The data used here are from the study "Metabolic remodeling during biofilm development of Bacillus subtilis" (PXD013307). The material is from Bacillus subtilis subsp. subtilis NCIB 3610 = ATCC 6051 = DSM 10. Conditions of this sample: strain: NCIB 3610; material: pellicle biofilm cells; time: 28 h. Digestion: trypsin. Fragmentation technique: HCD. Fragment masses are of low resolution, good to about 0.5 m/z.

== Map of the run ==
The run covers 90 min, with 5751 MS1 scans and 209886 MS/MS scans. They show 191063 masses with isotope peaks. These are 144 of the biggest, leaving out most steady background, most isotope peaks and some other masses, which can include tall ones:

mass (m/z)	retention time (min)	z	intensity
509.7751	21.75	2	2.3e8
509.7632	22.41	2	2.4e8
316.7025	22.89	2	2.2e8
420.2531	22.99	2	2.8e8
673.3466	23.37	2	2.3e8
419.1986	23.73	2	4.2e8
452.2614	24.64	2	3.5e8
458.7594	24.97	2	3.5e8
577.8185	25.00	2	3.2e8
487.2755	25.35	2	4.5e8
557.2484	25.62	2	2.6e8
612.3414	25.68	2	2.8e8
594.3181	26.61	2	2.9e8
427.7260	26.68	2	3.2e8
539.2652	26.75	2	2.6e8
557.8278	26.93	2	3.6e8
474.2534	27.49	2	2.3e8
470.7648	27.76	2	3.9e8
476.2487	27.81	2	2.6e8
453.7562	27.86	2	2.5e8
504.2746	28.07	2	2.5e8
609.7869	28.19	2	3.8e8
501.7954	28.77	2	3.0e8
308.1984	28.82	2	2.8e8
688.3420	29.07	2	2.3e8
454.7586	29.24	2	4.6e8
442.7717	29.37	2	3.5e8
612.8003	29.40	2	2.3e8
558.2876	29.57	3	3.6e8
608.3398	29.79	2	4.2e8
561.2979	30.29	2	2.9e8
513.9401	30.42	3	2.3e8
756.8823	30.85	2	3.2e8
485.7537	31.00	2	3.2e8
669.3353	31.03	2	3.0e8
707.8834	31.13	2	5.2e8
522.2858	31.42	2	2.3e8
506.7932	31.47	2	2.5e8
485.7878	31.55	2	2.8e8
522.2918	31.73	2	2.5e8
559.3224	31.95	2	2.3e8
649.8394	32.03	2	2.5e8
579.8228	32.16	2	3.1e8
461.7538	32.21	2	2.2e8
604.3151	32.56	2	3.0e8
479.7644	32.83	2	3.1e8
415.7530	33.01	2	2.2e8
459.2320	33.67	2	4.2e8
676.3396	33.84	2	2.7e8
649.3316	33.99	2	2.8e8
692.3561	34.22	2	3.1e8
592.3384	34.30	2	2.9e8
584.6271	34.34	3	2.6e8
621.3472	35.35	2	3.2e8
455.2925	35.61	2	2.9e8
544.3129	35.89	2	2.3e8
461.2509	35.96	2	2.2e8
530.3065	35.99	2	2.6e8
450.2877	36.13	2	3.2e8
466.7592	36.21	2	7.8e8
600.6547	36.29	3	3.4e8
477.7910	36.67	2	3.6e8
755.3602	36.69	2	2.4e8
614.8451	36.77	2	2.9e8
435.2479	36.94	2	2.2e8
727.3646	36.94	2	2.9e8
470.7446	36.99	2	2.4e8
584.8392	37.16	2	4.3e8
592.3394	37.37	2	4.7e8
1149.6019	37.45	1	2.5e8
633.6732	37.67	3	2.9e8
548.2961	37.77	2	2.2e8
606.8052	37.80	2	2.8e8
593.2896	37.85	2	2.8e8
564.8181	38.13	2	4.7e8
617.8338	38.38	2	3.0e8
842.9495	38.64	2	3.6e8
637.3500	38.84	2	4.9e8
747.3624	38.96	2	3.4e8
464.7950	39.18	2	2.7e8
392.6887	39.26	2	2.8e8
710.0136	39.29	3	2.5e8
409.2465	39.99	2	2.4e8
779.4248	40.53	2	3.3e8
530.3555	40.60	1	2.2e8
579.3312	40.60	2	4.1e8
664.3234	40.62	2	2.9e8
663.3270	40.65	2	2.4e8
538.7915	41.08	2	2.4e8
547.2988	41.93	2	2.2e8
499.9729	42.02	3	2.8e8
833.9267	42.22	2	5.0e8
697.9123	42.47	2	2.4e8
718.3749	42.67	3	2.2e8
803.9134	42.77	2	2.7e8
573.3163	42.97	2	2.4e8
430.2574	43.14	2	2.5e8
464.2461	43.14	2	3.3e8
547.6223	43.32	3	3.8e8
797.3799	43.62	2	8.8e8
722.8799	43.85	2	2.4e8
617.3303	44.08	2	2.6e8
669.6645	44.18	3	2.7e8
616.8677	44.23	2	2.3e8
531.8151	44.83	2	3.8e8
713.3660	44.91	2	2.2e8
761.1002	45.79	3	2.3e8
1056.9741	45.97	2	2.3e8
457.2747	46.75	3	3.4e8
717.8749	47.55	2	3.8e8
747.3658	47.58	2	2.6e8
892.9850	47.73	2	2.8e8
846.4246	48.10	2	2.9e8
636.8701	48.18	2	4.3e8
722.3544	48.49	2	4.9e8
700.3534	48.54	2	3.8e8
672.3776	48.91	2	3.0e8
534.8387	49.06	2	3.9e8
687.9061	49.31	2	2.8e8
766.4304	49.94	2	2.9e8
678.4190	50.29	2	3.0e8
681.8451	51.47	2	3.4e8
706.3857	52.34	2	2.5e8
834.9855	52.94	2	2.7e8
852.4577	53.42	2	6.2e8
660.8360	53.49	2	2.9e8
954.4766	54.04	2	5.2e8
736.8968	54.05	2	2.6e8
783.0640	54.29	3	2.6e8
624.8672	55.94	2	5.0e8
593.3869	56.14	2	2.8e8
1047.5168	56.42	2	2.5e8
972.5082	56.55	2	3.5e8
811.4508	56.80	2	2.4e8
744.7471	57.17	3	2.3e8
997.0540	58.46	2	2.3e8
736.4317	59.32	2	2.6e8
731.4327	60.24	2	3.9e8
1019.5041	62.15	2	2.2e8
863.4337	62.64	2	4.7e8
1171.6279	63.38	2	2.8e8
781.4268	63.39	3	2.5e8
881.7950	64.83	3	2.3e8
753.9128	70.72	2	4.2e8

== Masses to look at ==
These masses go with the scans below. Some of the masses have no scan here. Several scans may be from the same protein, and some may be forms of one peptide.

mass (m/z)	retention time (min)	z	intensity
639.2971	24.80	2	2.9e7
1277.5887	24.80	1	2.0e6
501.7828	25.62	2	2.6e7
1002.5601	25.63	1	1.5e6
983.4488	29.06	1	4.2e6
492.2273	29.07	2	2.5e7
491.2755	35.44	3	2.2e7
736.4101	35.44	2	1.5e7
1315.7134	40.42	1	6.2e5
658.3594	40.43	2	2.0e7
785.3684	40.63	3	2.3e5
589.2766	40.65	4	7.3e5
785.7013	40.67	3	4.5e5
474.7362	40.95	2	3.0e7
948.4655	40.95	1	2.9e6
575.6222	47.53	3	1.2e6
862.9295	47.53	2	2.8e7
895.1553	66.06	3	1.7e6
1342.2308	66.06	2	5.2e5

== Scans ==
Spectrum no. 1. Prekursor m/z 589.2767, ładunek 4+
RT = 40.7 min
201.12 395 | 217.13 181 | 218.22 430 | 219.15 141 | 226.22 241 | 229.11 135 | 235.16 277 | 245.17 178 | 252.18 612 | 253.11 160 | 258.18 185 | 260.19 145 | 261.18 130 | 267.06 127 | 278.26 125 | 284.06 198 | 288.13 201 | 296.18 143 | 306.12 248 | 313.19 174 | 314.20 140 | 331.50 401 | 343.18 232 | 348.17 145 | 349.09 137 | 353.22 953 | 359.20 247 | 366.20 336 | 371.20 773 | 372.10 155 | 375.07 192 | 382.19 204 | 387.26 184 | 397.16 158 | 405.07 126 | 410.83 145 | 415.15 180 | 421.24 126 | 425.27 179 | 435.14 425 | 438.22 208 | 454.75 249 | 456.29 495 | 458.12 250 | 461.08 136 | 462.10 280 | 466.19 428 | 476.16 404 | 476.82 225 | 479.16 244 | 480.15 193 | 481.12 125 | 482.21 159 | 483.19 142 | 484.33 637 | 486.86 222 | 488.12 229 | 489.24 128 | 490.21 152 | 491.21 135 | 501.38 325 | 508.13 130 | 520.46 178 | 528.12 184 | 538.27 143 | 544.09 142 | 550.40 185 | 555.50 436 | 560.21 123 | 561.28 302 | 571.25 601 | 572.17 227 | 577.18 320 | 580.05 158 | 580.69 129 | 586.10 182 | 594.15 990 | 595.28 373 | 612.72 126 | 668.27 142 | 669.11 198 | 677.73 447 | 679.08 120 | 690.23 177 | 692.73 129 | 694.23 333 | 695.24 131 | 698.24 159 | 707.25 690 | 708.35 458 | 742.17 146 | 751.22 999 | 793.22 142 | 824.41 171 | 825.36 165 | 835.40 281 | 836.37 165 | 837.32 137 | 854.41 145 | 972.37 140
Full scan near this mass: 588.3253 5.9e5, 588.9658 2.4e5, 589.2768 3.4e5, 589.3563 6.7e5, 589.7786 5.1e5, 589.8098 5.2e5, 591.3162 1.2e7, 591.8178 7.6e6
Likeliest peptide: NHNIDLFFEDHHGNAMMIAK
Certainty: firm
Alternative assignments: none close
Source protein: Putative nucleotidase YqfW (yqfW, P54480)
Fragment matches: y2 (218.22) | b2 (252.18) | y3 (331.50) | b3-H2O (348.17) | b3 (366.20) | b4 (479.16) | b8^2+ or y13^3+ (501.38) | y10^2+ (555.50) | b5 (594.15) | b5 M+1 (595.28) | y12^2+ (677.73) | b6 (707.25) | y13^2+ (751.22) | y14^2+ (824.41) | y8 (835.40) | y8 M+1 (836.37) | b7 (854.41) | y9 (972.37)

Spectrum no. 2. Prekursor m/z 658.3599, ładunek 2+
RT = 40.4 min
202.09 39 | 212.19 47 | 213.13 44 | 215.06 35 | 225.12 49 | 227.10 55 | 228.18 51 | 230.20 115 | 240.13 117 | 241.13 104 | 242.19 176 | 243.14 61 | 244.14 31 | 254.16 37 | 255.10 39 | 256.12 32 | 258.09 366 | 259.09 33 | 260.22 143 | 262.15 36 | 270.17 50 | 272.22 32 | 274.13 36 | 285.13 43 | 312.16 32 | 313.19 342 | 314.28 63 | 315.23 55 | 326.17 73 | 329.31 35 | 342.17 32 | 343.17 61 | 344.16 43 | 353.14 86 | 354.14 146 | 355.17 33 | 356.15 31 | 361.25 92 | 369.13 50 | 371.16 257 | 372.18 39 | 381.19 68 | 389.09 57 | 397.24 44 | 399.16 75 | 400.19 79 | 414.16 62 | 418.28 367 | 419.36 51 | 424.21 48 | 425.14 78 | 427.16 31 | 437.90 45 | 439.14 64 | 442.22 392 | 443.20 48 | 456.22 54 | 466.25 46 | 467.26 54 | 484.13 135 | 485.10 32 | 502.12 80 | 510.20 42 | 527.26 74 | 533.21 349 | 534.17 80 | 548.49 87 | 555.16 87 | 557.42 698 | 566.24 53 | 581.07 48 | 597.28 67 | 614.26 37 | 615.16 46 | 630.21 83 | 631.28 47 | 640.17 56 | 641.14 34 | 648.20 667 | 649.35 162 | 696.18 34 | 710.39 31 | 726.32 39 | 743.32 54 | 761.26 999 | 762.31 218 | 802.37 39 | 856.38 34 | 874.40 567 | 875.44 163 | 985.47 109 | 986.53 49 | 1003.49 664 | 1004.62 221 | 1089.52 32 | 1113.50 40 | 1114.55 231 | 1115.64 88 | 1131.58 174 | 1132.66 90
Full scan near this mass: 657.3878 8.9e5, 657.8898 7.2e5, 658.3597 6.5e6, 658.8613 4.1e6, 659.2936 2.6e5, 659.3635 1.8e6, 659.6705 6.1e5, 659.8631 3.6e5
Likeliest peptide: ALQEIIDDGTLK
Certainty: firm
Alternative assignments: none close
Source protein: L-cystine-binding protein TcyK (tcyK, O34852)
Fragment matches: y2-H2O (242.19) | y2 (260.22) | a3 (285.13) | b3 (313.19) | y3-H2O (343.17) | y3 (361.25) | y4-H2O (400.19) | a4 (414.16) | y4 (418.28) | y4 M+1 (419.36) | b4-H2O (424.21) | b4-NH3 (425.14) | b4 (442.22) | b4 M+1 (443.20) | a5 (527.26) | y5 (533.21) | y5 M+1 (534.17) | b5 (555.16) | y10-H2O^2+ (557.42) | y6-H2O (630.21) | y6 (648.20) | y7-H2O (743.32) | y7 (761.26) | y7 M+1 (762.31) | y8 (874.40) | y8 M+1 (875.44) | y9-H2O (985.47) | y9 (1003.49) | y9 M+1 (1004.62) | y10-NH3 (1114.55) | y10-NH3 M+1 (1115.64) | y10 (1131.58) | y10 M+1 (1132.66)

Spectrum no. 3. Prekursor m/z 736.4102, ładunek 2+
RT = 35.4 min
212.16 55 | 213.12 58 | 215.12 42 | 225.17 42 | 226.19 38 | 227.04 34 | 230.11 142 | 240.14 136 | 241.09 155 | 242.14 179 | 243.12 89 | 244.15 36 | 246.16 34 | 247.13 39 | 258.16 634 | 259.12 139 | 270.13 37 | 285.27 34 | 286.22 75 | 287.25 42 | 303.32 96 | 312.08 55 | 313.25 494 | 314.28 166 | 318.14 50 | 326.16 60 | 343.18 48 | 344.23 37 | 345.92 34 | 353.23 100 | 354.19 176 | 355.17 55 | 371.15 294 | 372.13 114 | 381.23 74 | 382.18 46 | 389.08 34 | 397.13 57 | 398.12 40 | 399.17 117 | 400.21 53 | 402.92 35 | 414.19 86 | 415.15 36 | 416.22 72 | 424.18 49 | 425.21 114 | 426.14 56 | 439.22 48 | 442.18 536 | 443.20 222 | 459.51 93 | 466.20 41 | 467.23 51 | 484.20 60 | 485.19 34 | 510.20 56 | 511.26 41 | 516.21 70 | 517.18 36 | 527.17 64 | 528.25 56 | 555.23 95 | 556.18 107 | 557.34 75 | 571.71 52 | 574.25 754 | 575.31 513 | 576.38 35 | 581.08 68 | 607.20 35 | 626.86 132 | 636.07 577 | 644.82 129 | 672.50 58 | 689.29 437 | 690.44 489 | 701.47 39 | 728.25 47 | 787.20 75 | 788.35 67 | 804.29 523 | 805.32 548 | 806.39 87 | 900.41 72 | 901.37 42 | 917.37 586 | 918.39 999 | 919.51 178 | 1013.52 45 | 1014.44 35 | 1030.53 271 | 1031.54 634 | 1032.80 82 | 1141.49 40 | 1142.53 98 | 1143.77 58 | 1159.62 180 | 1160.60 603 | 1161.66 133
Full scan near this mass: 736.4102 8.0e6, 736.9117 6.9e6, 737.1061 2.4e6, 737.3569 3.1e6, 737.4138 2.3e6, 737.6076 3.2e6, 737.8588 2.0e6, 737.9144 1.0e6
Relative to scan 2, the neutral mass is about 156.10 Da heavier. Recurring here: that scan's b3, b4 and b5. Shifted by that mass: scan 2's y2 to 416.22 (y3 here), y4 to 574.25 (y5 here), y5 to 689.29 (y6 here), y6 to 804.29 (y7 here), y7 to 917.37 (y8 here).
Likeliest peptide: ALQEIIDDGTLKR
Certainty: firm
Alternative assignments: none close
Source protein: L-cystine-binding protein TcyK (tcyK, O34852)
Fragment matches: y2 (303.32) | b3 (313.25) | y3-NH3 (399.17) | a4 (414.19) | y3 (416.22) | b4-H2O (424.18) | b4-NH3 (425.21) | b4 (442.18) | b4 M+1 (443.20) | y8^2+ (459.51) | a5 (527.17) | b5 (555.23) | y5 (574.25) | y6 (689.29) | y7 (804.29) | y8-NH3 (900.41) | y8-NH3 M+1 (901.37) | y8 (917.37) | y9-NH3 (1013.52) | y9-NH3 M+1 (1014.44) | y9 (1030.53) | y10-NH3 (1142.53) | y10 (1159.62)

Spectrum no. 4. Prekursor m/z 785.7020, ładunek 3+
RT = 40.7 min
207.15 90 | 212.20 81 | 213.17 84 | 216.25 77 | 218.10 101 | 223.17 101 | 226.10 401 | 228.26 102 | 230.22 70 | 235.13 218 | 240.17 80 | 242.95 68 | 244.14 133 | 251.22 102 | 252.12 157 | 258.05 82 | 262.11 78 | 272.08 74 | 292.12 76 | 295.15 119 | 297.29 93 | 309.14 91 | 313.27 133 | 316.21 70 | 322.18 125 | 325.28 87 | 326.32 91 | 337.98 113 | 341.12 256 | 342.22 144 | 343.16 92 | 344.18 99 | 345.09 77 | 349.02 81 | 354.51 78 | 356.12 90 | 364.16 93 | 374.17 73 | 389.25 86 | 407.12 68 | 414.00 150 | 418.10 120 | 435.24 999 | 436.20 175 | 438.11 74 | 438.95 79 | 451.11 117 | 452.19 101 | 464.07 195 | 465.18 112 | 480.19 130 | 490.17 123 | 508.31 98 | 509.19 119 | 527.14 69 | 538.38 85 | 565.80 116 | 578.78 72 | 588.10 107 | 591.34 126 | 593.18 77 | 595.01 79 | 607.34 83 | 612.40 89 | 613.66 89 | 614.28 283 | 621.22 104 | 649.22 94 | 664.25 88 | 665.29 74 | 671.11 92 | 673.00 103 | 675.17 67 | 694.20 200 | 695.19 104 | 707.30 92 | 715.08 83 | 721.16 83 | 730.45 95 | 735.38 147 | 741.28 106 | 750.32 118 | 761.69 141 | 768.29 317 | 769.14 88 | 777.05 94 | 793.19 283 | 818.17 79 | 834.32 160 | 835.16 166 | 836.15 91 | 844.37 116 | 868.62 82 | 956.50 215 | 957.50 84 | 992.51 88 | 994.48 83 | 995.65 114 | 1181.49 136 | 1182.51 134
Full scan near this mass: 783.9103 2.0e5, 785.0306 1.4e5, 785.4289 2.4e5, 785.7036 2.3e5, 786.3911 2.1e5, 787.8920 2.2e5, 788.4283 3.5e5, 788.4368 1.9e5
Likeliest peptide: NHNIDLFFEDHHGNAMMIAK via the M+1 peak
Certainty: firm
Alternative assignments: none close
Source protein: Putative nucleotidase YqfW (yqfW, P54480)
Fragment matches: y2 (218.10) | b2-NH3 (235.13) | b4^2+ (240.17) | b2 (252.12) | y3-H2O (313.27) | b6^2+ (354.51) | b9^2+ (565.80) | y5 (593.18) | y6 (664.25) | b6 (707.30)

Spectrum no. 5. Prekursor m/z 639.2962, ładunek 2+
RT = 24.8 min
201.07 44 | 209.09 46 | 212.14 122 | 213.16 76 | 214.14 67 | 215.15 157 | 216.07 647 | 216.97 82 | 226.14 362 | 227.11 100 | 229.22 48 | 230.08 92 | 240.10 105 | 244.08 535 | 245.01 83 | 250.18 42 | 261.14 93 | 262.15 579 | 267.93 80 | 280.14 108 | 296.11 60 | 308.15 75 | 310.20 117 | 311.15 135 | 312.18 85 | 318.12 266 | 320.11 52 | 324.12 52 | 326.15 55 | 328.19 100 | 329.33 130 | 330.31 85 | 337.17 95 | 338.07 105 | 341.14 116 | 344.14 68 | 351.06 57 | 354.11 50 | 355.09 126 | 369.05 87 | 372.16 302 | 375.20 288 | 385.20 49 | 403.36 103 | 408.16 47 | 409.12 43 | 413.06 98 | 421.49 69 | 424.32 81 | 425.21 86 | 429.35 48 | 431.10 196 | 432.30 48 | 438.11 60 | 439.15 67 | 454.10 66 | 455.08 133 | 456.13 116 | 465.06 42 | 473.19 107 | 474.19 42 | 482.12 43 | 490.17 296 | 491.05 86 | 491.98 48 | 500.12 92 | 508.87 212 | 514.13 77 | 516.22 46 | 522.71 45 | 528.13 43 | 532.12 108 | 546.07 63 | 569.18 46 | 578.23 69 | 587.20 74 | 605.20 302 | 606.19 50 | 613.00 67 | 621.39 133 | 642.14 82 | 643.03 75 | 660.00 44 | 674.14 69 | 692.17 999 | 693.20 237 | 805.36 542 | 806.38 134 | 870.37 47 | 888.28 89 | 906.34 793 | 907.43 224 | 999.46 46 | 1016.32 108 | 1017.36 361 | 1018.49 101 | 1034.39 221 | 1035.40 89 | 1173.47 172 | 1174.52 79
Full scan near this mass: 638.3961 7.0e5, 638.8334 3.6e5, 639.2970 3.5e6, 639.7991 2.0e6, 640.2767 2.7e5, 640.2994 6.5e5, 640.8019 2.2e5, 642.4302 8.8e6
Likeliest peptide: NEQTLSDDIDK
Certainty: firm
Alternative assignments: none close
Source protein: L-cystine-binding protein TcyK (tcyK, O34852)
Fragment matches: a2 (216.07) | b2-H2O (226.14) | b2 (244.08) | y2 (262.15) | a3 (344.14) | b3-H2O (354.11) | b3-NH3 (355.09) | b3 (372.16) | y3 (375.20) | y7^2+ (403.36) | b4-H2O (455.08) | b4 (473.19) | b4 M+1 (474.19) | y4 (490.17) | y4 M+1 (491.05) | b5-NH3 (569.18) | y5-H2O (587.20) | y5 (605.20) | y5 M+1 (606.19) | y6 (692.17) | y6 M+1 (693.20) | y7 (805.36) | y7 M+1 (806.38) | y8 (906.34) | y8 M+1 (907.43) | b9-NH3 (999.46) | b9 (1016.32) | y9 (1034.39) | y9 M+1 (1035.40)

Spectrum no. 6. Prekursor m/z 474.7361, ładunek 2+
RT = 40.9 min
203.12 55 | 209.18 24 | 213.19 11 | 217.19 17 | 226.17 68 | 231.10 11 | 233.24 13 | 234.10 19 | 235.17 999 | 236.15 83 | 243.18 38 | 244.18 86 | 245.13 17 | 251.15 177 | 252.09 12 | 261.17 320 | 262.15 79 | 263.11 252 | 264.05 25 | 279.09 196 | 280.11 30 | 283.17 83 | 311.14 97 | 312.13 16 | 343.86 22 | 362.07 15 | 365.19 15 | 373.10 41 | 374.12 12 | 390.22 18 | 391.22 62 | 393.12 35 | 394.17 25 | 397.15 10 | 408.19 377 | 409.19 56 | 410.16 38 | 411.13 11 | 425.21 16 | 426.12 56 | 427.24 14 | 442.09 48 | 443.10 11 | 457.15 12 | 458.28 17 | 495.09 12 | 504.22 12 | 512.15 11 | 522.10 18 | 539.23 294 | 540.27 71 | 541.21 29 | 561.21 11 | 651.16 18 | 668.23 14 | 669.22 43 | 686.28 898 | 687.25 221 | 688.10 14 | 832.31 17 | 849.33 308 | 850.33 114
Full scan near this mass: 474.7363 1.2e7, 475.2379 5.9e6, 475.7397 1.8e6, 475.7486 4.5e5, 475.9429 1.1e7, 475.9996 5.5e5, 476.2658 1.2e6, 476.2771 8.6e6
Likeliest peptide: VYFMFNK
Certainty: firm
Alternative assignments: none close
Source protein: L-cystine-binding protein TcyK (tcyK, O34852) (or a close relative)
Fragment matches: a2 (235.17) | y2-H2O (243.18) | y2-NH3 (244.18) | y2 (261.17) | b2 (263.11) | y5^2+ (343.86) | y3-NH3 (391.22) | b3-NH3 (393.12) | y3 (408.19) | y3 M+1 (409.19) | b3 (410.16) | b3 M+1 (411.13) | y4 (539.23) | y4 M+1 (540.27) | b4 (541.21) | y5-NH3 (669.22) | y5 (686.28) | y5 M+1 (687.25) | y6 (849.33) | y6 M+1 (850.33)

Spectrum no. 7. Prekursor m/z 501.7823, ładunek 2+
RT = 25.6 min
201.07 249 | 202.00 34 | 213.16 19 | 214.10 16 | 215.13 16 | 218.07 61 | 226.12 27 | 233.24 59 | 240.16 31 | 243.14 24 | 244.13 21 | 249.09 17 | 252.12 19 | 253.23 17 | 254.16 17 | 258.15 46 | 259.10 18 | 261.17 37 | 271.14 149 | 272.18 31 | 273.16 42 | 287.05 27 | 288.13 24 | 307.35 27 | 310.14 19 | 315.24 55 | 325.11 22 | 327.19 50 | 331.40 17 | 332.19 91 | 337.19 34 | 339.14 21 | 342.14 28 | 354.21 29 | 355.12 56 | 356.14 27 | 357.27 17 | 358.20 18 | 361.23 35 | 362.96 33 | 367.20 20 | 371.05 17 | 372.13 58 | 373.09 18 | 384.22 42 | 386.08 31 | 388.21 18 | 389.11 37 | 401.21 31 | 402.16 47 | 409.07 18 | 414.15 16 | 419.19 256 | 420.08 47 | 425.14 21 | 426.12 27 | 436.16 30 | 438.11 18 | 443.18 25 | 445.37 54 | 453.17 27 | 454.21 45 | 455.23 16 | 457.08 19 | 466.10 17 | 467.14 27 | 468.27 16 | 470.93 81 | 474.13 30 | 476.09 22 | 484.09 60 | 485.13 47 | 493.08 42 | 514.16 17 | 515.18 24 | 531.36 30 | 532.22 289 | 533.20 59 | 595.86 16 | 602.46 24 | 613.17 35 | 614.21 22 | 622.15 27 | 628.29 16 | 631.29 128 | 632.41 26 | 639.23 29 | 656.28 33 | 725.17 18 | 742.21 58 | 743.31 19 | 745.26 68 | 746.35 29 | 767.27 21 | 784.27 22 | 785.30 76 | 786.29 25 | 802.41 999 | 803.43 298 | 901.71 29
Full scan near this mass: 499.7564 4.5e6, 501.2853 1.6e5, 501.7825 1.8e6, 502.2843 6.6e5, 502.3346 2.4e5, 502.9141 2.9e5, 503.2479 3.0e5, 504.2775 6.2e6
Likeliest peptide: TVGNVLSNAK
Certainty: firm
Alternative assignments: none close
Source protein: L-cystine-binding protein TcyK (tcyK, O34852)
Fragment matches: b2 (201.07) | y2 (218.07) | b3-H2O (240.16) | b3 (258.15) | y3 (332.19) | b4-H2O (354.21) | b4-NH3 (355.12) | b4 (372.13) | b4 M+1 (373.09) | y4 (419.19) | y4 M+1 (420.08) | b5-H2O (453.17) | b5-NH3 (454.21) | b5-NH3 M+1 (455.23) | y5-NH3 (515.18) | y5 (532.22) | y5 M+1 (533.20) | y6 (631.29) | y6 M+1 (632.41) | y7 (745.26) | y7 M+1 (746.35) | y8 (802.41) | y8 M+1 (803.43)

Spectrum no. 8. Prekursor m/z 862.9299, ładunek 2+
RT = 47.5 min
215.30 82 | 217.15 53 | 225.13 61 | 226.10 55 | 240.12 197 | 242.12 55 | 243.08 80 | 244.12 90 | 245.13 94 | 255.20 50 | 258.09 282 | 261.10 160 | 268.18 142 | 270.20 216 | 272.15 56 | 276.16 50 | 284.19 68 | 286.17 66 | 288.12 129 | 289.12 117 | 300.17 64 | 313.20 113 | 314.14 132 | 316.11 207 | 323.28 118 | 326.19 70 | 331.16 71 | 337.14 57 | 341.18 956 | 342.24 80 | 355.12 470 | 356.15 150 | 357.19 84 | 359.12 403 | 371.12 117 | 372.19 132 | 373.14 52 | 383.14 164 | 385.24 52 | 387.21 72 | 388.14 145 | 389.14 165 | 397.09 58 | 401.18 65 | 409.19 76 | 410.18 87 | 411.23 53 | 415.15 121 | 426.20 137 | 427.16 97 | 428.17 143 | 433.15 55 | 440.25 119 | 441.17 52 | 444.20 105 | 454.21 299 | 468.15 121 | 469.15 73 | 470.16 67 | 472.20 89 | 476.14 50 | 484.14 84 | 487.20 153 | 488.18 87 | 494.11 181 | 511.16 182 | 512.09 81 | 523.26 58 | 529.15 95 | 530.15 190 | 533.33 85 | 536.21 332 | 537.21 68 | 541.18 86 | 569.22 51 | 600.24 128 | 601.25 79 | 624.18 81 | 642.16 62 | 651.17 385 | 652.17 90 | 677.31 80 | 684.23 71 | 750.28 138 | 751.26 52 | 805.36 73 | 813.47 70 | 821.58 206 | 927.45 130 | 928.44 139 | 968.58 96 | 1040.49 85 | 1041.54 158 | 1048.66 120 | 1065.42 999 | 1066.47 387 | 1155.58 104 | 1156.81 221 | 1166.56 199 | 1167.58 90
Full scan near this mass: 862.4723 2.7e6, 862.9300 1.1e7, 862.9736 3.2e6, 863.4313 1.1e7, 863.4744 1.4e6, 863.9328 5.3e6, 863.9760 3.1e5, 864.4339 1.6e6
Likeliest peptide: ADATISTPFAVDFQNK
Certainty: firm
Alternative assignments: none close
Source protein: L-cystine-binding protein TcyK (tcyK, O34852)
Fragment matches: b3-H2O (240.12) | y2-H2O (243.08) | y2-NH3 (244.12) | b3 (258.09) | y2 (261.10) | a4 (331.16) | b4-H2O (341.18) | b4 (359.12) | y3-H2O (371.12) | y3-NH3 (372.19) | y3 (389.14) | a5 (444.20) | b5-H2O (454.21) | b5 (472.20) | y9^2+ (533.33) | y4 (536.21) | y4 M+1 (537.21) | b6-H2O (541.18) | y5 (651.17) | y5 M+1 (652.17) | y6 (750.28) | y6 M+1 (751.26) | y8 (968.58) | y9 (1065.42) | y9 M+1 (1066.47) | y10 (1166.56) | y10 M+1 (1167.58)

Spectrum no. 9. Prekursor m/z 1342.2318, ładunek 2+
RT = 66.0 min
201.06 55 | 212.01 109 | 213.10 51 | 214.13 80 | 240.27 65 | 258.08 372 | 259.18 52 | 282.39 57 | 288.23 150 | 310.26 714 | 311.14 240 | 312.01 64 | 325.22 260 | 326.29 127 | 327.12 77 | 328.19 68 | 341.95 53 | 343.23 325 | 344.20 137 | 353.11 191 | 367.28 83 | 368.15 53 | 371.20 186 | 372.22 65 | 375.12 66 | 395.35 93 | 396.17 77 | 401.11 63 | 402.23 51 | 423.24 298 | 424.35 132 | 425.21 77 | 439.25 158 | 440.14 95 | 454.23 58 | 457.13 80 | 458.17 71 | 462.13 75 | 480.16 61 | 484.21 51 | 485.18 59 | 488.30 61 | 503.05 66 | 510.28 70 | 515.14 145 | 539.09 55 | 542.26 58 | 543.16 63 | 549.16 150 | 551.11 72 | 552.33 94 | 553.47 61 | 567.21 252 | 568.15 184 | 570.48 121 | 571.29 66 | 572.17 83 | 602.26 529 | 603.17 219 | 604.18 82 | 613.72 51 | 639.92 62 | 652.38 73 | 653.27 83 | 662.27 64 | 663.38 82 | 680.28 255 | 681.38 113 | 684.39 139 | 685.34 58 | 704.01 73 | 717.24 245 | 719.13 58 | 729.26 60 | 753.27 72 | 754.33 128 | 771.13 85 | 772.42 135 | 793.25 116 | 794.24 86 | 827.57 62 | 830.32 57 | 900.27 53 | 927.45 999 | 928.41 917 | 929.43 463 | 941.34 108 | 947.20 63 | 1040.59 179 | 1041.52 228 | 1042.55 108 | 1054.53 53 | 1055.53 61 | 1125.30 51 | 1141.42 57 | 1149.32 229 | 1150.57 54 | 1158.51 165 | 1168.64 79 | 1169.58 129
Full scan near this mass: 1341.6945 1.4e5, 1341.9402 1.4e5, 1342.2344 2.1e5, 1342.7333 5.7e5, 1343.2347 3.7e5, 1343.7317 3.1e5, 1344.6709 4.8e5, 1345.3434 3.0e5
Likeliest peptide: EAGIPVILFNSPYNQLPIDSNIIR
Certainty: firm
Alternative assignments: none close
Source protein: Putative nucleotidase YqfW (yqfW, P54480)
Fragment matches: b2 (201.06) | b3 (258.08) | y2 (288.23) | a4 (343.23) | b4-H2O (353.11) | b4 (371.20) | b4 M+1 (372.22) | y3 (401.11) | y4 (515.14) | b6-H2O (549.16) | b6 (567.21) | y5 (602.26) | y5 M+1 (603.17) | a7 (652.38) | b7-H2O (662.27) | b7 (680.28) | b7 M+1 (681.38) | y6 (717.24) | b8 (793.25) | y7 (830.32) | y8 (927.45) | y9 (1040.59) | b10 (1054.53) | b11 (1141.42) | y10 (1168.64)

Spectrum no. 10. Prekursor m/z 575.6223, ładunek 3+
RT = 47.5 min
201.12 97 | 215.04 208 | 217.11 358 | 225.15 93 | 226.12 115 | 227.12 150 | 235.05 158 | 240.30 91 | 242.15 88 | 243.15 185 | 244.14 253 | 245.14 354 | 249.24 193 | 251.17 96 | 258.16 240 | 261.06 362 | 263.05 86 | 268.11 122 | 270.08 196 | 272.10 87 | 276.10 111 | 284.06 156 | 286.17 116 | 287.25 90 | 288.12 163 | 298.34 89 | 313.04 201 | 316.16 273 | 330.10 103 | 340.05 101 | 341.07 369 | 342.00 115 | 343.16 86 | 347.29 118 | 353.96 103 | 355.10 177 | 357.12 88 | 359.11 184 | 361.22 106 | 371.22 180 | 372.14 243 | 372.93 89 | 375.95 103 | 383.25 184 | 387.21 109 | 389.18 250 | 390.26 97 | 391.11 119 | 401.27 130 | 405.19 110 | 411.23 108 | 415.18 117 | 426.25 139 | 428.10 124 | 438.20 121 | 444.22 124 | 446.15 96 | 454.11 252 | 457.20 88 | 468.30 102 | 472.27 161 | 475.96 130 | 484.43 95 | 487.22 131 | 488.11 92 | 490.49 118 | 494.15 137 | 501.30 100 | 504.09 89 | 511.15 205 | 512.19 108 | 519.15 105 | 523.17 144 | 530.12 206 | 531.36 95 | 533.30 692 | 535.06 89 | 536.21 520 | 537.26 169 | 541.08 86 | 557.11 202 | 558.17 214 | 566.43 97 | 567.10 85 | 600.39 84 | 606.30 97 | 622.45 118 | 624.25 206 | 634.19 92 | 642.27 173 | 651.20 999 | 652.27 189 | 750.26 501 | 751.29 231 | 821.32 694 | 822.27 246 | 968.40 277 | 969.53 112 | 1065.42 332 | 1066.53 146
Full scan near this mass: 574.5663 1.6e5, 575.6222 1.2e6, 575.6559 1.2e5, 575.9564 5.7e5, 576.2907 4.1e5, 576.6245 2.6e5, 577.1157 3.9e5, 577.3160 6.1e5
Same neutral mass as scan 8, in a different charge state and at about the same time. Recurring here: scan 8's y2, y3, y4, y5, y6, y8, y9 and y9^2+.
Likeliest peptide: ADATISTPFAVDFQNK
Certainty: firm
Alternative assignments: none close
Source protein: L-cystine-binding protein TcyK (tcyK, O34852)
Fragment matches: y2 (261.06) | b4-H2O (341.07) | b4 (359.11) | y3-NH3 (372.14) | y3 (389.18) | b5-H2O (454.11) | y4-NH3 (519.15) | y9^2+ (533.30) | y4 (536.21) | y4 M+1 (537.26) | y5-NH3 (634.19) | b7-H2O (642.27) | y5 (651.20) | y5 M+1 (652.27) | y6 (750.26) | y6 M+1 (751.29) | y7 (821.32) | y7 M+1 (822.27) | y8 (968.40) | y8 M+1 (969.53) | y9 (1065.42) | y9 M+1 (1066.53)

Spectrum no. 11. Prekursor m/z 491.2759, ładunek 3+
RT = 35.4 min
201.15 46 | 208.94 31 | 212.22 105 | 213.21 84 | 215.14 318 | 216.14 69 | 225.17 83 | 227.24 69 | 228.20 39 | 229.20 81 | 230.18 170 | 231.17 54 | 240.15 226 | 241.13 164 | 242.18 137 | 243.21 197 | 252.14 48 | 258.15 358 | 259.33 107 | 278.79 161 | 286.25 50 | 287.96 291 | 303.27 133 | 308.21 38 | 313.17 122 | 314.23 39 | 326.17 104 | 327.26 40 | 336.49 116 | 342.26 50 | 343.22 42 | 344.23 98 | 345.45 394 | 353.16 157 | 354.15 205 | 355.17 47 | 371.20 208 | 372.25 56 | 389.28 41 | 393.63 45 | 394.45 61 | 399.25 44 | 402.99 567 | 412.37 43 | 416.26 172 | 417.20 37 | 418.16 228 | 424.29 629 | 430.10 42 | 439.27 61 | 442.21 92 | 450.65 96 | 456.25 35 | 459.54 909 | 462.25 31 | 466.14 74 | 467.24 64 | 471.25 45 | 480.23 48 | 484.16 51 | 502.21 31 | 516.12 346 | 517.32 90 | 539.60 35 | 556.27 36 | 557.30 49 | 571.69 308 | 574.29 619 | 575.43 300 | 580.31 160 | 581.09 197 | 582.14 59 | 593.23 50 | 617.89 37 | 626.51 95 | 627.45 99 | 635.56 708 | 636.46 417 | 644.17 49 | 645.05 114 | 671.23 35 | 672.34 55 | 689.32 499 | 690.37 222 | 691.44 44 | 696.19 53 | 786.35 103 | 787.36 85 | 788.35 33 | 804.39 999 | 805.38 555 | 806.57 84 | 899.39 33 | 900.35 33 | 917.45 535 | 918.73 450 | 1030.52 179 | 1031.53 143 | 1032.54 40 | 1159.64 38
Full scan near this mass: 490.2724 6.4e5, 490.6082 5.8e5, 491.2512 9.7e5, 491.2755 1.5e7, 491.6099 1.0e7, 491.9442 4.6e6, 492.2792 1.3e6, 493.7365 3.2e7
The same neutral mass as scan 3, at another charge and at about the same time. The peaks in common include that scan's y3, y5, y6, y7, y8, y8^2+, y9 and y10.
Likeliest peptide: ALQEIIDDGTLKR
Certainty: firm
Alternative assignments: none close
Source protein: L-cystine-binding protein TcyK (tcyK, O34852)
Fragment matches: y5^2+ (287.96) | y2 (303.27) | b3 (313.17) | y9^3+ (344.23) | y6^2+ (345.45) | y3-NH3 (399.25) | y7^2+ (402.99) | y3 (416.26) | y3 M+1 (417.20) | b4 (442.21) | y8^2+ (459.54) | y9^2+ (516.12) | y5-H2O (556.27) | y5-NH3 (557.30) | y5 (574.29) | y5 M+1 (575.43) | y10^2+ (580.31) | y6 (689.32) | y6 M+1 (690.37) | y7 (804.39) | y7 M+1 (805.38) | y8 (917.45) | y9 (1030.52) | y9 M+1 (1031.53) | y10 (1159.64)

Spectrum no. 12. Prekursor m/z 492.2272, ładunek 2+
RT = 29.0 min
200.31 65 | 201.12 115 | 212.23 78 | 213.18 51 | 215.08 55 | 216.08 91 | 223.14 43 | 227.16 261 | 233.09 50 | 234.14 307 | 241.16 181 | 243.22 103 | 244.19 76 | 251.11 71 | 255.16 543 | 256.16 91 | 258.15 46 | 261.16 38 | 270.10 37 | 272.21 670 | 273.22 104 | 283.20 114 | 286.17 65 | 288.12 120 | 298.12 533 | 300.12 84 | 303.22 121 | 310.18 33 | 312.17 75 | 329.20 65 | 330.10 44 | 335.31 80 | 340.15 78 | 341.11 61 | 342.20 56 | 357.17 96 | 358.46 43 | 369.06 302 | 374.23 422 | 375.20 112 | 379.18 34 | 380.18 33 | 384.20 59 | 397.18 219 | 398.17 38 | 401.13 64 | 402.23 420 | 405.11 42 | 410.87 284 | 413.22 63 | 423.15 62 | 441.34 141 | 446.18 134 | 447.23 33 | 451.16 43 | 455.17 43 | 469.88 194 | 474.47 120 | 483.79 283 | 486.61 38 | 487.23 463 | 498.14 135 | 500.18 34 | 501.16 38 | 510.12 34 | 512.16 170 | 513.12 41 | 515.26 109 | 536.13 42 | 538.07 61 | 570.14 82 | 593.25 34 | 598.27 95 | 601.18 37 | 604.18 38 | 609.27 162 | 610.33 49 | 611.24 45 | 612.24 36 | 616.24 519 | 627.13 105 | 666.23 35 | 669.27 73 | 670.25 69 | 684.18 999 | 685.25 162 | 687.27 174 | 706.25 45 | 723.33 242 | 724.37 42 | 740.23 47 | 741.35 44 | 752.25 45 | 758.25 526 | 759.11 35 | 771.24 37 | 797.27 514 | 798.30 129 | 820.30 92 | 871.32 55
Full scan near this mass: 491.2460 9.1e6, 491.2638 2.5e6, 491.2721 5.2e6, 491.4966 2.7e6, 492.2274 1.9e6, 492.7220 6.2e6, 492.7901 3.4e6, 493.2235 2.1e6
Likeliest peptide: WLGDDYSK
Certainty: firm
Alternative assignments: none close
Source protein: L-cystine-binding protein TcyK (tcyK, O34852)
Fragment matches: y2-H2O (216.08) | y2 (234.14) | a2 (272.21) | b2 (300.12) | a3 (329.20) | b3 (357.17) | y3-H2O (379.18) | y3 (397.18) | y3 M+1 (398.17) | y4 (512.16) | y4 M+1 (513.12) | y5 (627.13) | y6-H2O (666.23) | y6 (684.18) | y6 M+1 (685.25) | y7 (797.27) | y7 M+1 (798.30)

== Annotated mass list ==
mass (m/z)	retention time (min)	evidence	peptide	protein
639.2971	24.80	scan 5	NEQTLSDDIDK	tcyK
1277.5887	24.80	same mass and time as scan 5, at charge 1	NEQTLSDDIDK	tcyK
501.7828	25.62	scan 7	TVGNVLSNAK	tcyK
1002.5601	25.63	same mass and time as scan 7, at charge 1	TVGNVLSNAK	tcyK
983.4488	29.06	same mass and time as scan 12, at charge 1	WLGDDYSK	tcyK
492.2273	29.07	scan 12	WLGDDYSK	tcyK
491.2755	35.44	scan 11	ALQEIIDDGTLKR	tcyK
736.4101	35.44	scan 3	ALQEIIDDGTLKR	tcyK
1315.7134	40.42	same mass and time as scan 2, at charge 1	ALQEIIDDGTLK	tcyK
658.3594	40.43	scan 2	ALQEIIDDGTLK	tcyK
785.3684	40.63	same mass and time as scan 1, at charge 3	NHNIDLFFEDHHGNAMMIAK	yqfW
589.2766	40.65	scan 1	NHNIDLFFEDHHGNAMMIAK	yqfW
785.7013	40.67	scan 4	NHNIDLFFEDHHGNAMMIAK via the M+1 peak	yqfW
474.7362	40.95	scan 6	VYFMFNK	tcyK (or a close relative)
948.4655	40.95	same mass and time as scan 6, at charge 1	VYFMFNK	tcyK (or a close relative)
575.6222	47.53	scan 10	ADATISTPFAVDFQNK	tcyK
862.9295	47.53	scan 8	ADATISTPFAVDFQNK	tcyK
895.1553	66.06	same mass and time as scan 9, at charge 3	EAGIPVILFNSPYNQLPIDSNIIR	yqfW
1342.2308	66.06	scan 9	EAGIPVILFNSPYNQLPIDSNIIR	yqfW

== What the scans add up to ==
- Scans 1, 4 and 9: 2 peptides of Putative nucleotidase YqfW (yqfW, P54480). These scans cover residues 127-170 of its 193 residues.
- Scans 2, 3, 5, 6, 7, 8, 10, 11 and 12: 7 peptides of L-cystine-binding protein TcyK (tcyK, O34852). These scans cover residues 192-207, 215-255 and 260-267 of its 270 residues. 1 of the peptides could also come from a close relative.